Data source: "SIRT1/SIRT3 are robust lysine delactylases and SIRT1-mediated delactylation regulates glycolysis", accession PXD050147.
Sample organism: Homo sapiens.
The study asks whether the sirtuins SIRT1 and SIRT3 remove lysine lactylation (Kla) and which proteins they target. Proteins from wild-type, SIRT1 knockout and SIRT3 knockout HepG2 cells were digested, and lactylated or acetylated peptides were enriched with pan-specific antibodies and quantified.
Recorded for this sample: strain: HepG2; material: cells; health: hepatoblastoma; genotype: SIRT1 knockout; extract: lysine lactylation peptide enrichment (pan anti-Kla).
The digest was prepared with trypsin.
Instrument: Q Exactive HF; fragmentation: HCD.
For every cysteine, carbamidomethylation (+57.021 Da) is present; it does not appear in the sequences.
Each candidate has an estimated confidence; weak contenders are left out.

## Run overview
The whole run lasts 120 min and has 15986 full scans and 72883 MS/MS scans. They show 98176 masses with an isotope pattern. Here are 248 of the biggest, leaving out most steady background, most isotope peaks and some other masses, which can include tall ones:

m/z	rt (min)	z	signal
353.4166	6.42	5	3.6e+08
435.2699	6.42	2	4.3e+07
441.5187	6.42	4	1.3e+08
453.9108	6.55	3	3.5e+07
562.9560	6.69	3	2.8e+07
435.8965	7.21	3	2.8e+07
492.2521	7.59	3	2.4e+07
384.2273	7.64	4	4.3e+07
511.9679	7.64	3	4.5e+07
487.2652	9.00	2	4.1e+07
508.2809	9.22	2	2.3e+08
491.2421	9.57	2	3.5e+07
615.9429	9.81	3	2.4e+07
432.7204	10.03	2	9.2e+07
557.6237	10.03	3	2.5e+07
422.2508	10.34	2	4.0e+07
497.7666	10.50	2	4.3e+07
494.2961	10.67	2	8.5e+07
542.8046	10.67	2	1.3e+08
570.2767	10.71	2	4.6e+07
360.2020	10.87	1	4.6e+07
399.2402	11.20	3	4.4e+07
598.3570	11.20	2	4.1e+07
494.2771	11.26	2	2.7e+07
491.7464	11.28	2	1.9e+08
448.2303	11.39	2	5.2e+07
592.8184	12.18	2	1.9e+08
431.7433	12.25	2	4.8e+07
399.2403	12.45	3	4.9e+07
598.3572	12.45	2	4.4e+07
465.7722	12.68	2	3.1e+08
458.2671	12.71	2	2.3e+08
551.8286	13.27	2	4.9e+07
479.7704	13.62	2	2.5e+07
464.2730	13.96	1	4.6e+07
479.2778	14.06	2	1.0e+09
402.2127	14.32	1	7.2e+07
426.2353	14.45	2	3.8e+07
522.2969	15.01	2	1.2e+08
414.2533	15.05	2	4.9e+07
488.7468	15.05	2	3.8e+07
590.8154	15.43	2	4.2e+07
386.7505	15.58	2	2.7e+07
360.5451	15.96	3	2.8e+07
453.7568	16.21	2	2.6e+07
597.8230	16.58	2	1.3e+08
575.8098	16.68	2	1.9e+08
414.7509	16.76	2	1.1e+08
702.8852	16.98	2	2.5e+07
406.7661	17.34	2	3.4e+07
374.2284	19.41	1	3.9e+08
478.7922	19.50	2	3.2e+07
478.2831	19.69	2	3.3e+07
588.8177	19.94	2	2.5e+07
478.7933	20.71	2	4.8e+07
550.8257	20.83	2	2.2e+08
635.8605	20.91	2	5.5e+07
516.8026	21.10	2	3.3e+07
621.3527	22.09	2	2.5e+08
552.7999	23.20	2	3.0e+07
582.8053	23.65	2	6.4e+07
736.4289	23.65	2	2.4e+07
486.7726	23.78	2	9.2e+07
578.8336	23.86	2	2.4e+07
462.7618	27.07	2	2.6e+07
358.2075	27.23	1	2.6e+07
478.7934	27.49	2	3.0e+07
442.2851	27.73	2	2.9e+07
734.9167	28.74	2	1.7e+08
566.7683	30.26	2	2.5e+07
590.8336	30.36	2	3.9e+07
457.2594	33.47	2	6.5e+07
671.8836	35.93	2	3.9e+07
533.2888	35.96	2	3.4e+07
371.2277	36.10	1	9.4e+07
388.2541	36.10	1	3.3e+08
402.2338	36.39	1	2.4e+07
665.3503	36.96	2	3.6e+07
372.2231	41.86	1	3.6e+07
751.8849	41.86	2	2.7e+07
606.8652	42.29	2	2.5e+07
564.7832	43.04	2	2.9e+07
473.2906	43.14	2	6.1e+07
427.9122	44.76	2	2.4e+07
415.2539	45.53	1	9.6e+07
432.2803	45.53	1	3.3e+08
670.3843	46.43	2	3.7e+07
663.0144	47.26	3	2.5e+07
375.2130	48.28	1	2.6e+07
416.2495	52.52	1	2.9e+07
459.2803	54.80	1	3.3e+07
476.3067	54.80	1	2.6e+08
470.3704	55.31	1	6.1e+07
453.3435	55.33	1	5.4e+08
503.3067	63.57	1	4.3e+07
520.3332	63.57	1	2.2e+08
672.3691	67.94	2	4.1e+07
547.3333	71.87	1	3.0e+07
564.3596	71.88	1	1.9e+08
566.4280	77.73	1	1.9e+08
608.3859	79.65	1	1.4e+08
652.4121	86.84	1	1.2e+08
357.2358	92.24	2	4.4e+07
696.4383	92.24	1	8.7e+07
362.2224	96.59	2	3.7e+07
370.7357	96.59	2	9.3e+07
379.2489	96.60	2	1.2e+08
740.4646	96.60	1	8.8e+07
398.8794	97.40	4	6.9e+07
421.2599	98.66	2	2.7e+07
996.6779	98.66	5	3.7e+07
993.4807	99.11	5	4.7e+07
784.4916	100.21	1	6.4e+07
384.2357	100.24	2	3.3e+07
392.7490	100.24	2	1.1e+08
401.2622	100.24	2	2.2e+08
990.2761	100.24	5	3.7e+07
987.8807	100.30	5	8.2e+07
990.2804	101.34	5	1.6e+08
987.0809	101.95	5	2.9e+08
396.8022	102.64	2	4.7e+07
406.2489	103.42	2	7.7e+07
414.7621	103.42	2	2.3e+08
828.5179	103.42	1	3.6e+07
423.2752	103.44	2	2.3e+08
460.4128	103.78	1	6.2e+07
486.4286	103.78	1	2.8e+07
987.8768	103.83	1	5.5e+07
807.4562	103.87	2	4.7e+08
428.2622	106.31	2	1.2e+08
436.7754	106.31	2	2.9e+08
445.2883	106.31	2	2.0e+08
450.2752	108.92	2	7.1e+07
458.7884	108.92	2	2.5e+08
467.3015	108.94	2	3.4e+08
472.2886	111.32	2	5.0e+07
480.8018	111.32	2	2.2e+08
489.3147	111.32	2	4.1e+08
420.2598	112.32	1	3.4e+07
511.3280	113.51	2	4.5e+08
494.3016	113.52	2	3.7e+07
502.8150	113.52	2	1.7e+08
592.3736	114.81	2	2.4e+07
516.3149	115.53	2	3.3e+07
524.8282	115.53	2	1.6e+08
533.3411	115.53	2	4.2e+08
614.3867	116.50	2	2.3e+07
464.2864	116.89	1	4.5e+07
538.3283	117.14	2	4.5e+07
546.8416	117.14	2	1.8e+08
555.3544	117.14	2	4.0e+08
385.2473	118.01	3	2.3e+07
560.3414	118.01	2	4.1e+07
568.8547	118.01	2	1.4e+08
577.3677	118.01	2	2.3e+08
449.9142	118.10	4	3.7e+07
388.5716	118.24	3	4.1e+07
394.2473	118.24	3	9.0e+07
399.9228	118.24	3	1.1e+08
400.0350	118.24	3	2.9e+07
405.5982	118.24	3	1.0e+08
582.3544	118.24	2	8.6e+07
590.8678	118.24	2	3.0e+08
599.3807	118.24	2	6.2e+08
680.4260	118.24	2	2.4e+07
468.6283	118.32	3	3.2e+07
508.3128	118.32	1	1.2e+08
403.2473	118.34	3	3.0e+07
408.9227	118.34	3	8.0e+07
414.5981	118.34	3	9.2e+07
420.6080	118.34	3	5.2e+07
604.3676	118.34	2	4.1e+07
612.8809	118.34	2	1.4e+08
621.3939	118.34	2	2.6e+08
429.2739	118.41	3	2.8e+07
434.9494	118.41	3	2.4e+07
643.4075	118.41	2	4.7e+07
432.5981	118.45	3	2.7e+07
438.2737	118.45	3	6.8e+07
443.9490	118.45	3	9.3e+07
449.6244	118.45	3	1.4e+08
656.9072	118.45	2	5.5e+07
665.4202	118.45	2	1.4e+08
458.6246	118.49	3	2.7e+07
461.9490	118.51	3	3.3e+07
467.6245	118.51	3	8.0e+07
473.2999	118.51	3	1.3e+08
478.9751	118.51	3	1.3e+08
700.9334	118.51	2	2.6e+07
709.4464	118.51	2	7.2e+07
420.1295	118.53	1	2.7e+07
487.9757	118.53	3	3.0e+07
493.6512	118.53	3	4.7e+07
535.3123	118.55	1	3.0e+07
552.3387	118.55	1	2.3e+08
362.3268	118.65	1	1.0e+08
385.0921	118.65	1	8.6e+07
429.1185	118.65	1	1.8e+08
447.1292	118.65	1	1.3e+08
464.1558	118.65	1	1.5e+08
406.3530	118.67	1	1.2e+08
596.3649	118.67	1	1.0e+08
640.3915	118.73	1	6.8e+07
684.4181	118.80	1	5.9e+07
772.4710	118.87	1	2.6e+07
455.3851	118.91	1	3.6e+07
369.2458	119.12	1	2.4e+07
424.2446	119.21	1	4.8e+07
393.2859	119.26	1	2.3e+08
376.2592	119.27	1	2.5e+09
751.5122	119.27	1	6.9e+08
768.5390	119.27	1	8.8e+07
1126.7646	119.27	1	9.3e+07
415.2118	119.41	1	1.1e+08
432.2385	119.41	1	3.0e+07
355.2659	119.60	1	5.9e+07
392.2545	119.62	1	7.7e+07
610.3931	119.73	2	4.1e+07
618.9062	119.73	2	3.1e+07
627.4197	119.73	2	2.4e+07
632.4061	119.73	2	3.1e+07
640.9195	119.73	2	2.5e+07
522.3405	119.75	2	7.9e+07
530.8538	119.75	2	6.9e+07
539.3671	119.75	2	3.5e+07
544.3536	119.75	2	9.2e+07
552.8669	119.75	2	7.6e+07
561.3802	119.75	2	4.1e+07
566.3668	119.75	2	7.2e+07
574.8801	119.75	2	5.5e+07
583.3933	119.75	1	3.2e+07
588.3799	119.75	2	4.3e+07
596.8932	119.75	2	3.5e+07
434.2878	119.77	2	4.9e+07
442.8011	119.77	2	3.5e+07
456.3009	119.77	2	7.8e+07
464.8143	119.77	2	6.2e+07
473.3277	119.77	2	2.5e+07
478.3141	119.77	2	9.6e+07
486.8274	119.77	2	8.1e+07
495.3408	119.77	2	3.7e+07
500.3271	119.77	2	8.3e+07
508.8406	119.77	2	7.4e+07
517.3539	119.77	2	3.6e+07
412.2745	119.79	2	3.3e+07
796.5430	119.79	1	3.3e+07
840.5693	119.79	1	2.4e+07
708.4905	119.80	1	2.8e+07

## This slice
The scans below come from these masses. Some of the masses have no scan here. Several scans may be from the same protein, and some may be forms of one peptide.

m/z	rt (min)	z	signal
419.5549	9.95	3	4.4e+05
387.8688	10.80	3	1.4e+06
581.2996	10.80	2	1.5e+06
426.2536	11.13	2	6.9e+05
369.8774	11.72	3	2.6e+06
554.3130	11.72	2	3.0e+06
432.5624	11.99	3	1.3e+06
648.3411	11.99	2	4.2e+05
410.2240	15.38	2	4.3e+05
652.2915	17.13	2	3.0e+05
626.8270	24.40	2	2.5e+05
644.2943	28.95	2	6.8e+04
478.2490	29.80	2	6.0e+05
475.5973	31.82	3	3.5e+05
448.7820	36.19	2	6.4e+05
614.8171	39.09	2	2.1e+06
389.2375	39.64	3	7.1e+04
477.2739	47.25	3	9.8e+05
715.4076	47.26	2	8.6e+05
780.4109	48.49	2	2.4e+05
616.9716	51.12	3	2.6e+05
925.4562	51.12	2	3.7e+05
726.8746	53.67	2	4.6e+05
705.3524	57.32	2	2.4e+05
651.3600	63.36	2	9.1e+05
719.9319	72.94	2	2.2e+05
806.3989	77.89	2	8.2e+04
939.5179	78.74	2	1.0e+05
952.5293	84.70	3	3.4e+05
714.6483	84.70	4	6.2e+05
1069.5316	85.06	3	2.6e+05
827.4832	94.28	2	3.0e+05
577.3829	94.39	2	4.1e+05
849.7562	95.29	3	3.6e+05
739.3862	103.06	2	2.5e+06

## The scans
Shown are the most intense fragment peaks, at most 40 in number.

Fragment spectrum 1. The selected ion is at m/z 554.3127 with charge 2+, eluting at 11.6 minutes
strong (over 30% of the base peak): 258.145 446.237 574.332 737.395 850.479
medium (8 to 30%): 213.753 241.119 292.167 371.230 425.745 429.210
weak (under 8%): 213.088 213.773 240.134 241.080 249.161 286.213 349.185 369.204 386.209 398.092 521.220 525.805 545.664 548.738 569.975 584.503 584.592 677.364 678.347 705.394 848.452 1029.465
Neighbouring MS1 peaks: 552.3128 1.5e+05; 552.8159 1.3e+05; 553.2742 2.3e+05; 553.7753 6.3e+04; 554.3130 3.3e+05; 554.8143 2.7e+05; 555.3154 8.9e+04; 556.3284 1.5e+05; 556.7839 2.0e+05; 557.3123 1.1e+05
Shortlist:
#1 GK(lac)IYKPSSR, probability 0.90
Protein: U2 snRNP-associated SURP motif-containing protein (U2SURP, O15042)
Marked peaks:
349.185 → y3
446.237 → y4
574.332 → y5
737.395 → y6
369.204 → y6^2+
850.479 → y7
425.745 → y7^2+
525.805 → y8^2+
258.145 → b2
371.230 → b3
429.210 → y4-NH3
240.134 → b2-H2O
241.119 → b2-NH3
292.167 → internal YK

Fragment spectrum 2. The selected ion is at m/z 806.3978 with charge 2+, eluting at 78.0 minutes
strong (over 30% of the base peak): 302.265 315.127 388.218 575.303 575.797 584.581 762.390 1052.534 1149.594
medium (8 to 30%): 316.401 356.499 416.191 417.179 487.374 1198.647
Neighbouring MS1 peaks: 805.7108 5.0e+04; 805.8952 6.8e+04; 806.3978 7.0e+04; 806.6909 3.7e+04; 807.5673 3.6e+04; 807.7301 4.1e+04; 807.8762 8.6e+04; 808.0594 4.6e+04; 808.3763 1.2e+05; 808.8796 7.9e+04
Shortlist:
#1 QEGFPPK(lac)GYFPSGK at M+1, probability 0.40
#2 anything else, probability 0.60
Protein: Transcription factor 20 (TCF20, Q9UGU0), if the peptide is right
Marked peaks:
388.218 → y4
1052.534 → y9
1149.594 → y10
575.303 → y10^2+
315.127 → b3

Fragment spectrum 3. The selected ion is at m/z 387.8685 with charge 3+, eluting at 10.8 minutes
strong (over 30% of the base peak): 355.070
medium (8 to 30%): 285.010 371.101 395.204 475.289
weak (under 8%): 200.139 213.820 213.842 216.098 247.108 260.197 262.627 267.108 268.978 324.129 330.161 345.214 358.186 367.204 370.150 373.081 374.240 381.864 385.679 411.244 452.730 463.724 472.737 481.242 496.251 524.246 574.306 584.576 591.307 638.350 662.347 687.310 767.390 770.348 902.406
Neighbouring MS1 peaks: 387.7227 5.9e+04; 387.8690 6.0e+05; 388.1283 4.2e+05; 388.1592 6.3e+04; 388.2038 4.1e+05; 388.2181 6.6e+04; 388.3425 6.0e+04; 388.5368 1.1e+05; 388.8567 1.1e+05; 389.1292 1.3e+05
Shortlist:
#1 K(lac)GHEYTNIK, probability 0.90
Protein: Tyrosine-protein phosphatase non-receptor type 11 (PTPN11, Q06124)
Marked peaks:
260.197 → y2
374.240 → y3
475.289 → y4
638.350 → y5
767.390 → y6
452.730 → y7^2+
481.242 → y8^2+
395.204 → b3
524.246 → b4
262.627 → b4^2+
687.310 → b5
902.406 → b7
770.348 → b6-H2O
385.679 → b6-H2O^2+
496.251 → a4
381.864 → p-H2O^3+
324.129 → internal GHE

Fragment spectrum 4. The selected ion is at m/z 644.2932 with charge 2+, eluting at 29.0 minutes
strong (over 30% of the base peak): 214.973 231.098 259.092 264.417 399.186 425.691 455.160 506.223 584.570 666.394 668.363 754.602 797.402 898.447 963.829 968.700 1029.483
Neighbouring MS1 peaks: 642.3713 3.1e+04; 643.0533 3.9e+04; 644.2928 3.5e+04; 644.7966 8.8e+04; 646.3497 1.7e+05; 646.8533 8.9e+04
Shortlist:
#1 EEMTESK(lac)FSK, probability 0.35
#2 EEMTESKFSK(lac), probability 0.05
#3 anything else, probability 0.60
The site of the modification is ambiguous.
Protein: U2 snRNP-associated SURP motif-containing protein (U2SURP, O15042), if the peptide is right
Marked peaks under the best match:
668.363 → y5
797.402 → y6
898.447 → y7
1029.483 → y8
259.092 → b2
231.098 → a2

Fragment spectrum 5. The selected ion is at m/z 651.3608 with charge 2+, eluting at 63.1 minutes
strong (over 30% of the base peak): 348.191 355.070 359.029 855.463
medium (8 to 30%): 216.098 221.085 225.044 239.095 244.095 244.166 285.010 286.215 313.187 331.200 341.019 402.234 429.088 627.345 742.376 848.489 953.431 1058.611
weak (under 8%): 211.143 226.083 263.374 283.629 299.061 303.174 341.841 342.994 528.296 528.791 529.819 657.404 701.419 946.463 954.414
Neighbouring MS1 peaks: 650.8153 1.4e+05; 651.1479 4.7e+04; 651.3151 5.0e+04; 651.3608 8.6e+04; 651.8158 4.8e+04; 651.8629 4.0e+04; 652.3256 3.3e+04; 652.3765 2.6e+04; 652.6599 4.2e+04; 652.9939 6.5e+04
Shortlist:
#1 NEPIFK(lac)VAPSK, probability 0.90
Protein: U2 snRNP-associated SURP motif-containing protein (U2SURP, O15042)
Marked peaks:
331.200 → y3
402.234 → y4
701.419 → y6
848.489 → y7
1058.611 → y9
529.819 → y9^2+
244.095 → b2
313.187 → y3-H2O
226.083 → b2-H2O
216.098 → a2

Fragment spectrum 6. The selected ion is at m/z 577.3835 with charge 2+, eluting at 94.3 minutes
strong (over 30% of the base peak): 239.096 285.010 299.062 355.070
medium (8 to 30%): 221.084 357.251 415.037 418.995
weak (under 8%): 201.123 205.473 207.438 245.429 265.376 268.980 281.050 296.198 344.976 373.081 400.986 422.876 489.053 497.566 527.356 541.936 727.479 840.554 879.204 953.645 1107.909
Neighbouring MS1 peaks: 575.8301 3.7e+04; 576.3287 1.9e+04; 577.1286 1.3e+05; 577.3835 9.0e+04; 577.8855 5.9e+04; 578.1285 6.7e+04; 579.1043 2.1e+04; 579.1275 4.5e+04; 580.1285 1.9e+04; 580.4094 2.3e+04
Shortlist:
#1 VTILK(lac)GIPIK, probability 0.40
#2 anything else, probability 0.60
Protein: Methyl-CpG-binding domain protein 4 (MBD4, O95243), if the peptide is right
Marked peaks:
357.251 → y3
527.356 → y5
727.479 → y6
840.554 → y7
953.645 → y8
201.123 → b2
296.198 → b3-H2O

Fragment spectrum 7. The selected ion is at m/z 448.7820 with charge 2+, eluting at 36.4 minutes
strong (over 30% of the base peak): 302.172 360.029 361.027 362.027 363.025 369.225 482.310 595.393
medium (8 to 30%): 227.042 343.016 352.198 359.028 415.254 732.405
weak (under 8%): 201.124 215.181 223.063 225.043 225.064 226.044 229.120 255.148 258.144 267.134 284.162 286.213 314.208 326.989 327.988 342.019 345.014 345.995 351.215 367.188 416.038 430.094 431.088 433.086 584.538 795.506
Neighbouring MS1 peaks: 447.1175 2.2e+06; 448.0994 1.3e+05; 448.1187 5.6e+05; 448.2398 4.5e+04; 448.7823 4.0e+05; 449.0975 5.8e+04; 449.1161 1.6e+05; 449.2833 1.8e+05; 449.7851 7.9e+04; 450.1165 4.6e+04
Shortlist:
#1 TK(lac)ILPPR, probability 0.90
Protein: Transcription factor 20 (TCF20, Q9UGU0)
Marked peaks:
369.225 → y3
482.310 → y4
595.393 → y5
795.506 → y6
302.172 → b2
415.254 → b3
255.148 → y2-NH3
351.215 → y3-H2O
352.198 → y3-NH3
284.162 → b2-H2O

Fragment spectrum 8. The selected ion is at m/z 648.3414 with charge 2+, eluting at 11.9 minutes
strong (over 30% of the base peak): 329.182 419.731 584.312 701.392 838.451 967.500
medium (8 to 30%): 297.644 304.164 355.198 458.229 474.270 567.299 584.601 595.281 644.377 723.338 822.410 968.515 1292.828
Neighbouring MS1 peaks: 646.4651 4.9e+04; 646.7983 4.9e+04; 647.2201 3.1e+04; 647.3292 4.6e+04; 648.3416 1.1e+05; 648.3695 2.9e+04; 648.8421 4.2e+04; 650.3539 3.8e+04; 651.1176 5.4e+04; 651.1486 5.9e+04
Shortlist:
#1 GAK(lac)EHGAVAVER, probability 0.75
#2 anything else, probability 0.25
Protein: NSFL1 cofactor p47 (NSFL1C, Q9UNZ2), if the peptide is right
Marked peaks:
304.164 → y2
474.270 → y4
644.377 → y6
701.392 → y7
838.451 → y8
419.731 → y8^2+
967.500 → y9
584.312 → y10^2+
329.182 → b3
458.229 → b4
595.281 → b5
723.338 → b7
822.410 → b8

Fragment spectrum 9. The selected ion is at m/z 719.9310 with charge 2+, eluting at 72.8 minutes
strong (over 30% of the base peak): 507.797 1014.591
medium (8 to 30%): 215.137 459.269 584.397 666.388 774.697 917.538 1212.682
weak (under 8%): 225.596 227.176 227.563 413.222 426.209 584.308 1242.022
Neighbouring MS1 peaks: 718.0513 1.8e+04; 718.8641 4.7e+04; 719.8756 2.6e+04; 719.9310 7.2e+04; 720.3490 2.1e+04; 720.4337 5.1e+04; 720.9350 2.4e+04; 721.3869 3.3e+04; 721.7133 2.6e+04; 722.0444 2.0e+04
Shortlist:
#1 ILPTPPATLK(lac)STK, probability 0.30
#2 ILPTPPATLKSTK(lac), probability 0.05
#3 anything else, probability 0.65
The site of the modification is ambiguous.
Protein: Inositol hexakisphosphate and diphosphoinositol-pentakisphosphate kinase 2 (PPIP5K2, O43314), if the peptide is right
Marked peaks under the best match:
917.538 → y8
459.269 → y8^2+
1014.591 → y9
507.797 → y9^2+
1212.682 → y11
227.176 → b2

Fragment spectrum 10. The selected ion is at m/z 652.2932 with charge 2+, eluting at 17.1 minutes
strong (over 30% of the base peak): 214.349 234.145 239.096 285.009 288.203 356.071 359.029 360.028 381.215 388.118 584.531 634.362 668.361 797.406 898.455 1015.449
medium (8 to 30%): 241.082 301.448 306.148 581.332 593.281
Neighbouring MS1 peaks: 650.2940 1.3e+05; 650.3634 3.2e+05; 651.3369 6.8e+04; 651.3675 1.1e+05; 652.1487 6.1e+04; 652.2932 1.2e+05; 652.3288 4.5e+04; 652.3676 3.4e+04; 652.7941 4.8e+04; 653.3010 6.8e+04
Shortlist:
#1 EEM(ox)TESK(lac)FSK, probability 0.90
Protein: U2 snRNP-associated SURP motif-containing protein (U2SURP, O15042)
Marked peaks:
234.145 → y2
381.215 → y3
581.332 → y4
668.361 → y5
797.406 → y6
898.455 → y7
241.082 → b2-H2O
388.118 → b3-H2O

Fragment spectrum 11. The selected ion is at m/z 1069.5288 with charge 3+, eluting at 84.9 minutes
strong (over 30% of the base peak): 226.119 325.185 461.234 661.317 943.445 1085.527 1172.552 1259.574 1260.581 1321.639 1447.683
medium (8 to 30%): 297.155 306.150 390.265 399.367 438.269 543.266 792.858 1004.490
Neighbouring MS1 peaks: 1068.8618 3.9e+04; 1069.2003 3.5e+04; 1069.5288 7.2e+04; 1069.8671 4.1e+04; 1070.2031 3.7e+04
Shortlist:
#1 AFTGEGQK(lac)LGSTAPQVLSTSSPAQQAENEAK at M+2, probability 0.30
#2 AFTGEGQK(lac)LGSTAPQ(deam)VLSTSSPAQQAENEAK at M+1, probability 0.05
#3 anything else, probability 0.65
The 1 Da shift has two readings: isotope or deamidation.
Protein: NSFL1 cofactor p47 (NSFL1C, Q9UNZ2), if the peptide is right
Marked peaks under the best match:
461.234 → y4
661.317 → y6
1085.527 → y10
543.266 → y10^2+
1172.552 → y11
1259.574 → y12
1447.683 → y14
1004.490 → b9
226.119 → internal PQ
297.155 → internal APQ
325.185 → internal PQV
438.269 → internal PQVL
1260.581 → y12 M+1

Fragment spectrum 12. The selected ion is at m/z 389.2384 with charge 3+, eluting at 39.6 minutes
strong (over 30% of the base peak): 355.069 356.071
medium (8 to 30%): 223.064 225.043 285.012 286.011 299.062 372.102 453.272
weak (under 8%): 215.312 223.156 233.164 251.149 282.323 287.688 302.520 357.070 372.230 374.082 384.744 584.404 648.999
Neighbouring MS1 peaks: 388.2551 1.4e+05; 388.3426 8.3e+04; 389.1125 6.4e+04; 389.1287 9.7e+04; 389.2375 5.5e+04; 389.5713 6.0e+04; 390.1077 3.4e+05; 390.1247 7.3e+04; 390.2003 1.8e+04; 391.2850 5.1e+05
Shortlist:
#1 IFKIPPPPGK(lac), probability 0.25
#2 anything else, probability 0.75
Protein: Telomerase protein component 1 (TEP1, Q99973), if the peptide is right
Marked peaks:
453.272 → y8^2+
302.520 → y8^3+
372.230 → b3-NH3
233.164 → a2

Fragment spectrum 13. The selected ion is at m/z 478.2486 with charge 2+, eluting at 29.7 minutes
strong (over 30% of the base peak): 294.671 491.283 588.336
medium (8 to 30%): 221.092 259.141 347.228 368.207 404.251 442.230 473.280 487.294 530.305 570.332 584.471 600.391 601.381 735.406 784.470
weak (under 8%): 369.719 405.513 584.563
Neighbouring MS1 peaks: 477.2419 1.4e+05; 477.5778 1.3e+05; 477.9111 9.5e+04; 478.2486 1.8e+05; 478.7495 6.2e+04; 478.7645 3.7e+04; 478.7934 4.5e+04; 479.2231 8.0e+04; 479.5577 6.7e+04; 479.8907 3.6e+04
Shortlist:
#1 GYFPSGK(lac)K, probability 0.70
#2 anything else, probability 0.30
Protein: Transcription factor 20 (TCF20, Q9UGU0), if the peptide is right
Marked peaks:
347.228 → y2
404.251 → y3
491.283 → y4
588.336 → y5
294.671 → y5^2+
735.406 → y6
368.207 → y6^2+
221.092 → b2
570.332 → y5-H2O
442.230 → internal PSGK(lac)

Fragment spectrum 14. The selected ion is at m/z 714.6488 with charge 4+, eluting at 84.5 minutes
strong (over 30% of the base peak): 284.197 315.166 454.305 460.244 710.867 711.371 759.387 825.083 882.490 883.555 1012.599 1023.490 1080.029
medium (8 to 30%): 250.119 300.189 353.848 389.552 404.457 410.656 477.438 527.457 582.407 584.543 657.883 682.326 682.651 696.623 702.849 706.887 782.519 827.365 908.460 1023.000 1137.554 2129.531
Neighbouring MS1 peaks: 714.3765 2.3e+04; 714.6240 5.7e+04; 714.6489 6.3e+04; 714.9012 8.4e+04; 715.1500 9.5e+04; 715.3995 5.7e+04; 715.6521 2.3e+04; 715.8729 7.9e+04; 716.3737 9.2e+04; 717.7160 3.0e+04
Shortlist:
#1 NPPNQSSNERPPSLLVIETK(lac)KPPLK, probability 0.35
#2 NPPNQSSNERPPSLLVIETKK(lac)PPLK, probability 0.05
#3 anything else, probability 0.60
The site of the modification is ambiguous.
Protein: U2 snRNP-associated SURP motif-containing protein (U2SURP, O15042), if the peptide is right
Marked peaks under the best match:
454.305 → y4
582.407 → y5
782.519 → y6
883.555 → y7
1012.599 → y8

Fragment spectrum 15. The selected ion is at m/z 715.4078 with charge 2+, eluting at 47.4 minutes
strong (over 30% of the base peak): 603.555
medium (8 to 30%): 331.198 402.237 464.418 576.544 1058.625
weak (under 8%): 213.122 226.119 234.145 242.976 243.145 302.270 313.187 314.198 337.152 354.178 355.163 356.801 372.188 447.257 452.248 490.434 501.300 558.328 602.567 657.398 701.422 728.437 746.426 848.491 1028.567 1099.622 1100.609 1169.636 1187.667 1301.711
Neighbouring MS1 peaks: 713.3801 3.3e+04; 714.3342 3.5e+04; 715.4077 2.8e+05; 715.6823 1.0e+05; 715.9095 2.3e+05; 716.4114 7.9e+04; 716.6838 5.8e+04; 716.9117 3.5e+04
Against scan 5, the neutral mass is about 128.09 Da heavier. The peaks in common include that scan's y3, y4, y6, y7 and y9. Shifted by that mass: that scan's b2 to 372.188 (b3 here).
Shortlist:
#1 KNEPIFK(lac)VAPSK, probability 0.90
Protein: U2 snRNP-associated SURP motif-containing protein (U2SURP, O15042)
Marked peaks:
234.145 → y2
331.198 → y3
402.237 → y4
501.300 → y5
701.422 → y6
848.491 → y7
1058.625 → y9
1187.667 → y10
1301.711 → y11
243.145 → b2
372.188 → b3
1099.622 → b9
313.187 → y3-H2O
226.119 → b2-NH3
354.178 → b3-H2O
355.163 → b3-NH3
558.328 → internal PIFK(lac)
657.398 → internal PIFK(lac)V
728.437 → internal PIFK(lac)VA

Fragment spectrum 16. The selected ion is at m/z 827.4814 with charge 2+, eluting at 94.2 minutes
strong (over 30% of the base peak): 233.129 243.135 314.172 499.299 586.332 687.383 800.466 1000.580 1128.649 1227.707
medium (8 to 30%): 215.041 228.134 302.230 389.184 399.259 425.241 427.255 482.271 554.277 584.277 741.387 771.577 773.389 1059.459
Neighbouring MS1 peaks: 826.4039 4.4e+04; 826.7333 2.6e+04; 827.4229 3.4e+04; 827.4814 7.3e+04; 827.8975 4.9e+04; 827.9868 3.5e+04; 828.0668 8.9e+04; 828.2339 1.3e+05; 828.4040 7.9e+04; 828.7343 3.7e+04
Shortlist:
#1 LEAIVQK(lac)ITSPNIR, probability 0.75
#2 anything else, probability 0.25
Protein: Transcription factor 20 (TCF20, Q9UGU0), if the peptide is right
Marked peaks:
499.299 → y4
586.332 → y5
687.383 → y6
800.466 → y7
1000.580 → y8
1128.649 → y9
1227.707 → y10
243.135 → b2
314.172 → b3
427.255 → b4
482.271 → y4-NH3
399.259 → a4
228.134 → internal VQ

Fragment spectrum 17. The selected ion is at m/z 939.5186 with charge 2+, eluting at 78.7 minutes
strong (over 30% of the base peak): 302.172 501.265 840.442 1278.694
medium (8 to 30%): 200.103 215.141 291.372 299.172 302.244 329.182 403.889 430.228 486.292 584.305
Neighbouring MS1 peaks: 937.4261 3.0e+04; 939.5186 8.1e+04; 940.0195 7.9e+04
Shortlist:
#1 TK(lac)QAVPIVEPQEPEIK, probability 0.40
#2 anything else, probability 0.60
Protein: Transcription factor 20 (TCF20, Q9UGU0), if the peptide is right
Marked peaks:
486.292 → y4
840.442 → y7
1278.694 → y11
302.172 → b2
430.228 → b3
501.265 → b4
200.103 → internal QA
299.172 → internal QAV
329.182 → internal K(lac)Q

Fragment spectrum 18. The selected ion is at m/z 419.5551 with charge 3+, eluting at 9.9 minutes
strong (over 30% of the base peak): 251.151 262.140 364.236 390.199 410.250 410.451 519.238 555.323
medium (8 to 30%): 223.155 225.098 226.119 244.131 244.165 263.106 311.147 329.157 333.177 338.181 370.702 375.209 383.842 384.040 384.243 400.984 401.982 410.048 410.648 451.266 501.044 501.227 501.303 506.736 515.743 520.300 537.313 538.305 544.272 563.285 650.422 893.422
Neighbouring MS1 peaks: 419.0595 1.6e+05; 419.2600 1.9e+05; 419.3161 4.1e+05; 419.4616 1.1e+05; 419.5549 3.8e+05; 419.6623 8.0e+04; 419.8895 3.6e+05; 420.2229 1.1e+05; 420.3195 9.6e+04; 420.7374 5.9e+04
Shortlist:
#1 LLHSSK(lac)EGADK, probability 0.75
#2 anything else, probability 0.25
Protein: Transcription factor 20 (TCF20, Q9UGU0), if the peptide is right
Marked peaks:
262.140 → y2
333.177 → y3
390.199 → y4
519.238 → y5
893.422 → y8
515.743 → y9^2+
364.236 → b3
451.266 → b4
538.305 → b5
244.131 → y2-H2O
501.227 → y5-H2O
506.736 → y9-H2O^2+
563.285 → y10-H2O^2+
223.155 → internal LH-CO
225.098 → internal HS
251.151 → internal LH
338.181 → internal LHS

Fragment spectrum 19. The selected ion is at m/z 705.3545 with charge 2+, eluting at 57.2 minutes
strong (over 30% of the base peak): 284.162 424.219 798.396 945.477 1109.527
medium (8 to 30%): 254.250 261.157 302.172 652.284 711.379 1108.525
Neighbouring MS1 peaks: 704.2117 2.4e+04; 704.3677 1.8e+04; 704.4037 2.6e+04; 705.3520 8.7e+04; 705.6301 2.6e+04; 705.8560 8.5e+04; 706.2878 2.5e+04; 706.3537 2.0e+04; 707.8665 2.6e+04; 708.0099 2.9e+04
Shortlist:
#1 TSLYFSSK(lac)YNK, probability 0.90
Protein: Methyl-CpG-binding domain protein 4 (MBD4, O95243)
Marked peaks:
261.157 → y2
424.219 → y3
711.379 → y5
798.396 → y6
945.477 → y7
1108.525 → y8
302.172 → b3
284.162 → b3-H2O

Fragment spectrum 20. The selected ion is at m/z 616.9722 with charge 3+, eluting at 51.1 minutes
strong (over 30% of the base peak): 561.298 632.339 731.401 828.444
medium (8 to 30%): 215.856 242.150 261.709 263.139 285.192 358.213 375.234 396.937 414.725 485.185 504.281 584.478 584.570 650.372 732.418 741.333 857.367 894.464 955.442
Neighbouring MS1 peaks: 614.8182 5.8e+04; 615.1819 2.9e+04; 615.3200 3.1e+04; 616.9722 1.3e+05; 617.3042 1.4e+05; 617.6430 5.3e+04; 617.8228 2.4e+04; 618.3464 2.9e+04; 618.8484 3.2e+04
Shortlist:
#1 LGAAPEEESAYVAGEK(lac)R, probability 0.40
#2 anything else, probability 0.60
Protein: NSFL1 cofactor p47 (NSFL1C, Q9UNZ2), if the peptide is right
Marked peaks:
375.234 → y2
504.281 → y3
561.298 → y4
632.339 → y5
731.401 → y6
894.464 → y7
242.150 → b3
955.442 → b10
358.213 → y2-NH3
263.139 → internal YV
485.185 → internal PEEE

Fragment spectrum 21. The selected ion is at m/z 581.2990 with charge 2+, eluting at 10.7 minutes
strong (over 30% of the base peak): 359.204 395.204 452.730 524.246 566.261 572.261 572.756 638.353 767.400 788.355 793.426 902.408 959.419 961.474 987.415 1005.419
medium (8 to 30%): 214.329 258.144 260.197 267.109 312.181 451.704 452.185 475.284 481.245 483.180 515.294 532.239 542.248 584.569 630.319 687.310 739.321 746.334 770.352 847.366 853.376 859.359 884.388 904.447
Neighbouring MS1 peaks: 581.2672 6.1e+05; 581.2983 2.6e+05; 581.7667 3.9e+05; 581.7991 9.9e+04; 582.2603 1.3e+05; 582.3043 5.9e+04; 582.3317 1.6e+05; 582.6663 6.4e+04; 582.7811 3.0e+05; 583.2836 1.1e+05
Same neutral mass as scan 3, at another charge and at about the same time. Recurring here: scan 3's b5, b7, y2, y4, y5, y6, y7^2+ and y8^2+.
Shortlist:
#1 K(lac)GHEYTNIK, probability 0.90
Protein: Tyrosine-protein phosphatase non-receptor type 11 (PTPN11, Q06124)
Marked peaks:
260.197 → y2
475.284 → y4
638.353 → y5
767.400 → y6
904.447 → y7
452.730 → y7^2+
961.474 → y8
481.245 → y8^2+
258.144 → b2
395.204 → b3
524.246 → b4
687.310 → b5
788.355 → b6
902.408 → b7
451.704 → b7^2+
770.352 → b6-H2O
884.388 → b7-H2O
267.109 → internal HE

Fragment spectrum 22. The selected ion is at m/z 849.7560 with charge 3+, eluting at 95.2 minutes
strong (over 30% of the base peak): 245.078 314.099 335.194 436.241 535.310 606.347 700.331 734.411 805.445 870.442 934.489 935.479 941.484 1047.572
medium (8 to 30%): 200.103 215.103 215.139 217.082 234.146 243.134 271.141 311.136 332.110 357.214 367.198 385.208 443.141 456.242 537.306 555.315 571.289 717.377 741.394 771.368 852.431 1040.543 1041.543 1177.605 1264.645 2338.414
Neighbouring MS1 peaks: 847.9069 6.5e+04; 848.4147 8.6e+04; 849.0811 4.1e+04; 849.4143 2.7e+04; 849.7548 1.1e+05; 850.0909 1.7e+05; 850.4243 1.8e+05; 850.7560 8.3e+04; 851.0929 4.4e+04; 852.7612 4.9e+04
Shortlist:
#1 VAPSK(lac)WEAVDESELEAQAVTTSK, probability 0.85
#2 anything else, probability 0.15
Protein: U2 snRNP-associated SURP motif-containing protein (U2SURP, O15042)
Marked peaks:
234.146 → y2
335.194 → y3
436.241 → y4
535.310 → y5
606.347 → y6
734.411 → y7
805.445 → y8
934.489 → y9
1047.572 → y10
555.315 → b5
741.394 → b6
870.442 → b7
941.484 → b8
1040.543 → b9
717.377 → y7-NH3
537.306 → b5-H2O
852.431 → b7-H2O
200.103 → internal AQ
215.103 → internal VD
215.139 → internal EL-CO
217.082 → internal ES
243.134 → internal EL
245.078 → internal DE
271.141 → internal AQA
314.099 → internal DES-H2O
332.110 → internal DES
367.198 → internal PSK(lac)-H2O
385.208 → internal PSK(lac)
571.289 → internal PSK(lac)W
700.331 → internal PSK(lac)WE
771.368 → internal PSK(lac)WEA
1041.543 → b9 M+1

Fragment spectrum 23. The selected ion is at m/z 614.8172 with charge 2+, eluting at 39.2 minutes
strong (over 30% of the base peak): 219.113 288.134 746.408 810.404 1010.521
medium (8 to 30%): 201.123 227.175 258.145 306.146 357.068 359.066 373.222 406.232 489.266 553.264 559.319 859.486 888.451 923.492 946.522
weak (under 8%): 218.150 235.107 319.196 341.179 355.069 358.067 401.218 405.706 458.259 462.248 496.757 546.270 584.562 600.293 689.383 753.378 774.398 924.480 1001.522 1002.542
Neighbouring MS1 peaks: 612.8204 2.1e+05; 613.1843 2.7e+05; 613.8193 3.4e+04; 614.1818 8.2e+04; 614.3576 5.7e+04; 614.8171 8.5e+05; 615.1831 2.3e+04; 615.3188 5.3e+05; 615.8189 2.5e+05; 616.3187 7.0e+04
Shortlist:
#1 AFSIGK(lac)M(ox)STAK, probability 0.90
Protein: U2 snRNP-associated SURP motif-containing protein (U2SURP, O15042)
Marked peaks:
218.150 → y2
319.196 → y3
406.232 → y4
553.264 → y5
753.378 → y6
810.404 → y7
405.706 → y7^2+
923.492 → y8
462.248 → y8^2+
1010.521 → y9
219.113 → b2
306.146 → b3
201.123 → y2-NH3
489.266 → y5-CH4SO
689.383 → y6-CH4SO
746.408 → y7-CH4SO
859.486 → y8-CH4SO
946.522 → y9-CH4SO
496.757 → y9-H2O^2+
288.134 → b3-H2O
401.218 → b4-H2O
235.107 → internal FS
258.145 → internal GK(lac)
458.259 → internal SIGK(lac)

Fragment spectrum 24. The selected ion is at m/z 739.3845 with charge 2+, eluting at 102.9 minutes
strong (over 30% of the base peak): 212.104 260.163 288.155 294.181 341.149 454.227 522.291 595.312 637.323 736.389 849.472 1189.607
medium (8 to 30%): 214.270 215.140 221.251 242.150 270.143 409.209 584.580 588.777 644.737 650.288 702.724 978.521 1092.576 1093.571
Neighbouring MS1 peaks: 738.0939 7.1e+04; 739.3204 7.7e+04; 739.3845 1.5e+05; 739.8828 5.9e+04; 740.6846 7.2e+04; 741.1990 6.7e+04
Shortlist:
#1 K(lac)SPNELVDDLFK at M+1, probability 0.90
Protein: NSFL1 cofactor p47 (NSFL1C, Q9UNZ2)
Marked peaks:
294.181 → y2
522.291 → y4
637.323 → y5
736.389 → y6
849.472 → y7
978.521 → y8
1092.576 → y9
1189.607 → y10
595.312 → y10^2+
288.155 → b2
270.143 → b2-H2O
260.163 → a2
212.104 → internal PN
341.149 → internal PNE
454.227 → internal PNEL
1093.571 → y9 M+1

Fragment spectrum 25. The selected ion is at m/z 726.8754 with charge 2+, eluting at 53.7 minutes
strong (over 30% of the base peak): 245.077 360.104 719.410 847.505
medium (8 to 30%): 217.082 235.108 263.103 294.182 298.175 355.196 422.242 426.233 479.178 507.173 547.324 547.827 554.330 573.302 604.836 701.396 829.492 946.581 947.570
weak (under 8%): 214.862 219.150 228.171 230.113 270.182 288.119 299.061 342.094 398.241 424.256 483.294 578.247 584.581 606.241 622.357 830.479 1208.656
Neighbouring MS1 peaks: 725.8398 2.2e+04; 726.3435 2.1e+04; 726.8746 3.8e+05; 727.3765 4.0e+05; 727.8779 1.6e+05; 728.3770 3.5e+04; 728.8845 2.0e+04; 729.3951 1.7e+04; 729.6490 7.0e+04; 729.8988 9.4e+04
Shortlist:
#1 DEDFVKPK(lac)GAFK, probability 0.75
#2 anything else, probability 0.25
Protein: NSFL1 cofactor p47 (NSFL1C, Q9UNZ2), if the peptide is right
Marked peaks:
294.182 → y2
422.242 → y4
622.357 → y5
719.410 → y6
847.505 → y7
424.256 → y7^2+
946.581 → y8
547.324 → y9^2+
604.836 → y10^2+
245.077 → b2
360.104 → b3
507.173 → b4
606.241 → b5
830.479 → y7-NH3
342.094 → b3-H2O
217.082 → a2
479.178 → a4
578.247 → a5
228.171 → internal VK
235.108 → internal DF-CO
263.103 → internal DF
270.182 → internal PK(lac)-CO
298.175 → internal PK(lac)
355.196 → internal PK(lac)G
426.233 → internal PK(lac)GA
483.294 → internal KPK(lac)G
573.302 → internal PK(lac)GAF
547.827 → y9^2+ M+1

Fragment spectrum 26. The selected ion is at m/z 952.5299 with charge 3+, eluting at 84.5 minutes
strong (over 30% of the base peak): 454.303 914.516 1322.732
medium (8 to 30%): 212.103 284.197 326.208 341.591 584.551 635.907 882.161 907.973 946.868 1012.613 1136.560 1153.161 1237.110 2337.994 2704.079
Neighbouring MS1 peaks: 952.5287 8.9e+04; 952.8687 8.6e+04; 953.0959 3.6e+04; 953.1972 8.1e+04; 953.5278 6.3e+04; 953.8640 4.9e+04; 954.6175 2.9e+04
Shortlist:
#1 NPPNQSSNERPPSLLVIETK(lac)KPPLK, probability 0.20
#2 NPPNQSSNERPPSLLVIETKK(lac)PPLK, probability 0.20
#3 anything else, probability 0.60
The site of the modification is ambiguous.
Protein: U2 snRNP-associated SURP motif-containing protein (U2SURP, O15042), if the peptide is right
Marked peaks under the best match:
454.303 → y4
1012.613 → y8
1153.161 → y20^2+
1322.732 → y23^2+
882.161 → y23^3+
914.516 → y24^3+
212.103 → b2

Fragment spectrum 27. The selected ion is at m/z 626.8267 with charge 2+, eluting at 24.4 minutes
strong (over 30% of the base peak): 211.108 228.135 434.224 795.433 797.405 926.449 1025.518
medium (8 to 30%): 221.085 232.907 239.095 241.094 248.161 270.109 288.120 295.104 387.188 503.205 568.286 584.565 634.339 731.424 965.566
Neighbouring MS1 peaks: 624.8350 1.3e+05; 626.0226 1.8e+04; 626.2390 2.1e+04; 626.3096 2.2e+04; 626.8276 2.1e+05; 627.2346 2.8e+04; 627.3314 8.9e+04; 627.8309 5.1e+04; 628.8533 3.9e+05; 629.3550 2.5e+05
Shortlist:
#1 VQVEYK(lac)GETK, probability 0.75
#2 anything else, probability 0.25
Protein: Heat shock cognate 71 kDa protein (HSPA8, P11142) (or a close relative), if the peptide is right
Marked peaks:
248.161 → y2
434.224 → y4
634.339 → y5
797.405 → y6
926.449 → y7
1025.518 → y8
228.135 → b2
568.286 → y9-H2O^2+
211.108 → b2-NH3
270.109 → internal GET-H2O
288.120 → internal GET
387.188 → internal K(lac)GE

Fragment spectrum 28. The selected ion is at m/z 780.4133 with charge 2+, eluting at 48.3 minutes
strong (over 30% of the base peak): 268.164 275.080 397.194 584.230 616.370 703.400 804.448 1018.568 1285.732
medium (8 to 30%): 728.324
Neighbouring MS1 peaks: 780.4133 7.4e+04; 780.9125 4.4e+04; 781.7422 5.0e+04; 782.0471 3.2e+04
Shortlist:
#1 NCPAVTLTSPAK(lac)TK, probability 0.35
#2 anything else, probability 0.65
Protein: Transcription factor 20 (TCF20, Q9UGU0), if the peptide is right
Marked peaks:
616.370 → y5
703.400 → y6
804.448 → y7
1018.568 → y9
1285.732 → y12
275.080 → b2
268.164 → internal PAV

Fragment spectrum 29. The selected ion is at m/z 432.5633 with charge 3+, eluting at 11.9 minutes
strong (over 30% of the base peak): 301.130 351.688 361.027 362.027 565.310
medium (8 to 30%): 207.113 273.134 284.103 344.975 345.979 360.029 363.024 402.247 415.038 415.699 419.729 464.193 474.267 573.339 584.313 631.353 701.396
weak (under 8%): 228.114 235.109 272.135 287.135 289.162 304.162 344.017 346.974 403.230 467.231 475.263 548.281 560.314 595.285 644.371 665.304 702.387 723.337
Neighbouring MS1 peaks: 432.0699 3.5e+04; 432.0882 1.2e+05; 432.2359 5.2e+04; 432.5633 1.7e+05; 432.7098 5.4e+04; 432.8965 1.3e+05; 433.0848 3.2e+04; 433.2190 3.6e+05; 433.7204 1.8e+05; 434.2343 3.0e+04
Shortlist:
#1 GAK(lac)EHGAVAVER, probability 0.75
#2 anything else, probability 0.25
Protein: NSFL1 cofactor p47 (NSFL1C, Q9UNZ2), if the peptide is right
Marked peaks:
304.162 → y2
403.230 → y3
474.267 → y4
573.339 → y5
644.371 → y6
701.396 → y7
419.729 → y8^2+
584.313 → y10^2+
595.285 → b5
723.337 → b7
287.135 → y2-NH3

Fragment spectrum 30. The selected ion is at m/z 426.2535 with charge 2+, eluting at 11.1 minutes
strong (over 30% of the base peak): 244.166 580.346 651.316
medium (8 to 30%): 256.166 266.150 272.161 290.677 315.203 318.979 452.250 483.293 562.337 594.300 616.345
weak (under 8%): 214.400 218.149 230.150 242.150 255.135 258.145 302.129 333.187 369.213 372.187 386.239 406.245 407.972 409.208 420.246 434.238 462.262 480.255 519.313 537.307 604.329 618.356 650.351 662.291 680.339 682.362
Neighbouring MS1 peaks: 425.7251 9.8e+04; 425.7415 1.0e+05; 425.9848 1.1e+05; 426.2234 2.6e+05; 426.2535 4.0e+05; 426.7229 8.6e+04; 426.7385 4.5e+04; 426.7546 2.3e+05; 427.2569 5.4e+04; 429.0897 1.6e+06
Shortlist:
#1 K(lac)APPAPAK, probability 0.90
Protein: Cytoplasmic 60S subunit biogenesis factor ZNF622 (ZNF622, Q969S3)
Marked peaks:
218.149 → y2
315.203 → y3
386.239 → y4
483.293 → y5
242.150 → y5^2+
580.346 → y6
290.677 → y6^2+
272.161 → b2
369.213 → b3
537.307 → b5
255.135 → b2-NH3
616.345 → b6-H2O
244.166 → a2
266.150 → internal APP
434.238 → internal PPAPA

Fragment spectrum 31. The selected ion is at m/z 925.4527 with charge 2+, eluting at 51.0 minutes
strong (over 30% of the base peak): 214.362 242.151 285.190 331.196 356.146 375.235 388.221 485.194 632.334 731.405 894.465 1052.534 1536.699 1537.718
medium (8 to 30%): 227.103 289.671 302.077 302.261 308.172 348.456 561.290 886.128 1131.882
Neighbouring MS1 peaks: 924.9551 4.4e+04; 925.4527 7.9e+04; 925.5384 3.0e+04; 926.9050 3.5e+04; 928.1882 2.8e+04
Shortlist:
#1 LGAAPEEESAYVAGEK(lac)R at M+1, probability 0.90
Protein: NSFL1 cofactor p47 (NSFL1C, Q9UNZ2)
Marked peaks:
375.235 → y2
561.290 → y4
632.334 → y5
731.405 → y6
894.465 → y7
1052.534 → y9
1536.699 → y13
242.151 → b3
227.103 → internal PE
356.146 → internal PEE

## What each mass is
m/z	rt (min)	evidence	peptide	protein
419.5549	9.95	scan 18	LLHSSK(lac)EGADK (uncertain)	TCF20, if the peptide is right
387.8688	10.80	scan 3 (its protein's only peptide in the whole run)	K(lac)GHEYTNIK	PTPN11 (rests on one peptide)
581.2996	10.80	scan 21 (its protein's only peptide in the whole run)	K(lac)GHEYTNIK	PTPN11 (rests on one peptide)
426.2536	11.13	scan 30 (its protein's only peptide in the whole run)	K(lac)APPAPAK	ZNF622 (rests on one peptide)
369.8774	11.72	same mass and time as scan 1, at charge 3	GK(lac)IYKPSSR	U2SURP
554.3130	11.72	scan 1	GK(lac)IYKPSSR	U2SURP
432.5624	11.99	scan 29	GAK(lac)EHGAVAVER (uncertain)	NSFL1C, if the peptide is right
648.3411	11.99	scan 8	GAK(lac)EHGAVAVER (uncertain)	NSFL1C, if the peptide is right
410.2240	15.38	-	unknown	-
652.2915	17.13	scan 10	EEM(ox)TESK(lac)FSK	U2SURP
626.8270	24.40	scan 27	VQVEYK(lac)GETK (uncertain)	HSPA8 (or a close relative), if the peptide is right
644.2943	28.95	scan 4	EEMTESK(lac)FSK (only a guess)	U2SURP, if the peptide is right
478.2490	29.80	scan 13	GYFPSGK(lac)K (uncertain)	TCF20, if the peptide is right
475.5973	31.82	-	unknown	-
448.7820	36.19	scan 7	TK(lac)ILPPR	TCF20
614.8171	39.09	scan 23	AFSIGK(lac)M(ox)STAK	U2SURP
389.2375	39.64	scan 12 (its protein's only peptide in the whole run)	IFKIPPPPGK(lac) (only a guess)	TEP1, if the peptide is right (rests on one peptide)
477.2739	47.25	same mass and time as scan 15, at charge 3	KNEPIFK(lac)VAPSK	U2SURP
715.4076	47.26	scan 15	KNEPIFK(lac)VAPSK	U2SURP
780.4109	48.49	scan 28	NCPAVTLTSPAK(lac)TK (only a guess)	TCF20, if the peptide is right
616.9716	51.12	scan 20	LGAAPEEESAYVAGEK(lac)R (only a guess)	NSFL1C, if the peptide is right
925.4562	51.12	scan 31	LGAAPEEESAYVAGEK(lac)R at M+1	NSFL1C
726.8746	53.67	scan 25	DEDFVKPK(lac)GAFK (uncertain)	NSFL1C, if the peptide is right
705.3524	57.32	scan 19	TSLYFSSK(lac)YNK	MBD4
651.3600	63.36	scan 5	NEPIFK(lac)VAPSK	U2SURP
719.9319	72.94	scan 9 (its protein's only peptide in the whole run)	ILPTPPATLK(lac)STK (only a guess)	PPIP5K2, if the peptide is right (rests on one peptide)
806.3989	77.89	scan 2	QEGFPPK(lac)GYFPSGK at M+1 (only a guess)	TCF20, if the peptide is right
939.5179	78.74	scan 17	TK(lac)QAVPIVEPQEPEIK (only a guess)	TCF20, if the peptide is right
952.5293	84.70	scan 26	NPPNQSSNERPPSLLVIETK(lac)KPPLK (only a guess)	U2SURP, if the peptide is right
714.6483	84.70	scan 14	NPPNQSSNERPPSLLVIETK(lac)KPPLK (only a guess)	U2SURP, if the peptide is right
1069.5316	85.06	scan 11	AFTGEGQK(lac)LGSTAPQVLSTSSPAQQAENEAK at M+2 (only a guess)	NSFL1C, if the peptide is right
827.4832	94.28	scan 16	LEAIVQK(lac)ITSPNIR (uncertain)	TCF20, if the peptide is right
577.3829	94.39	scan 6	VTILK(lac)GIPIK (only a guess)	MBD4, if the peptide is right
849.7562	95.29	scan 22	VAPSK(lac)WEAVDESELEAQAVTTSK	U2SURP
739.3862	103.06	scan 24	K(lac)SPNELVDDLFK at M+1	NSFL1C

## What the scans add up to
- Scans 1, 5, 10, 15, 22 and 23: 6 peptides of U2 snRNP-associated SURP motif-containing protein (U2SURP, O15042). These scans cover residues 83-93, 155-163, 749-778 and 823-832 of its 1029 residues. Scans 4, 14 and 26 may belong here too.
- Scans 24 and 31: 2 peptides of NSFL1 cofactor p47 (NSFL1C, Q9UNZ2). These scans cover residues 113-124 and 157-173 of its 370 residues. Scans 8, 11, 20, 25 and 29 may belong here too.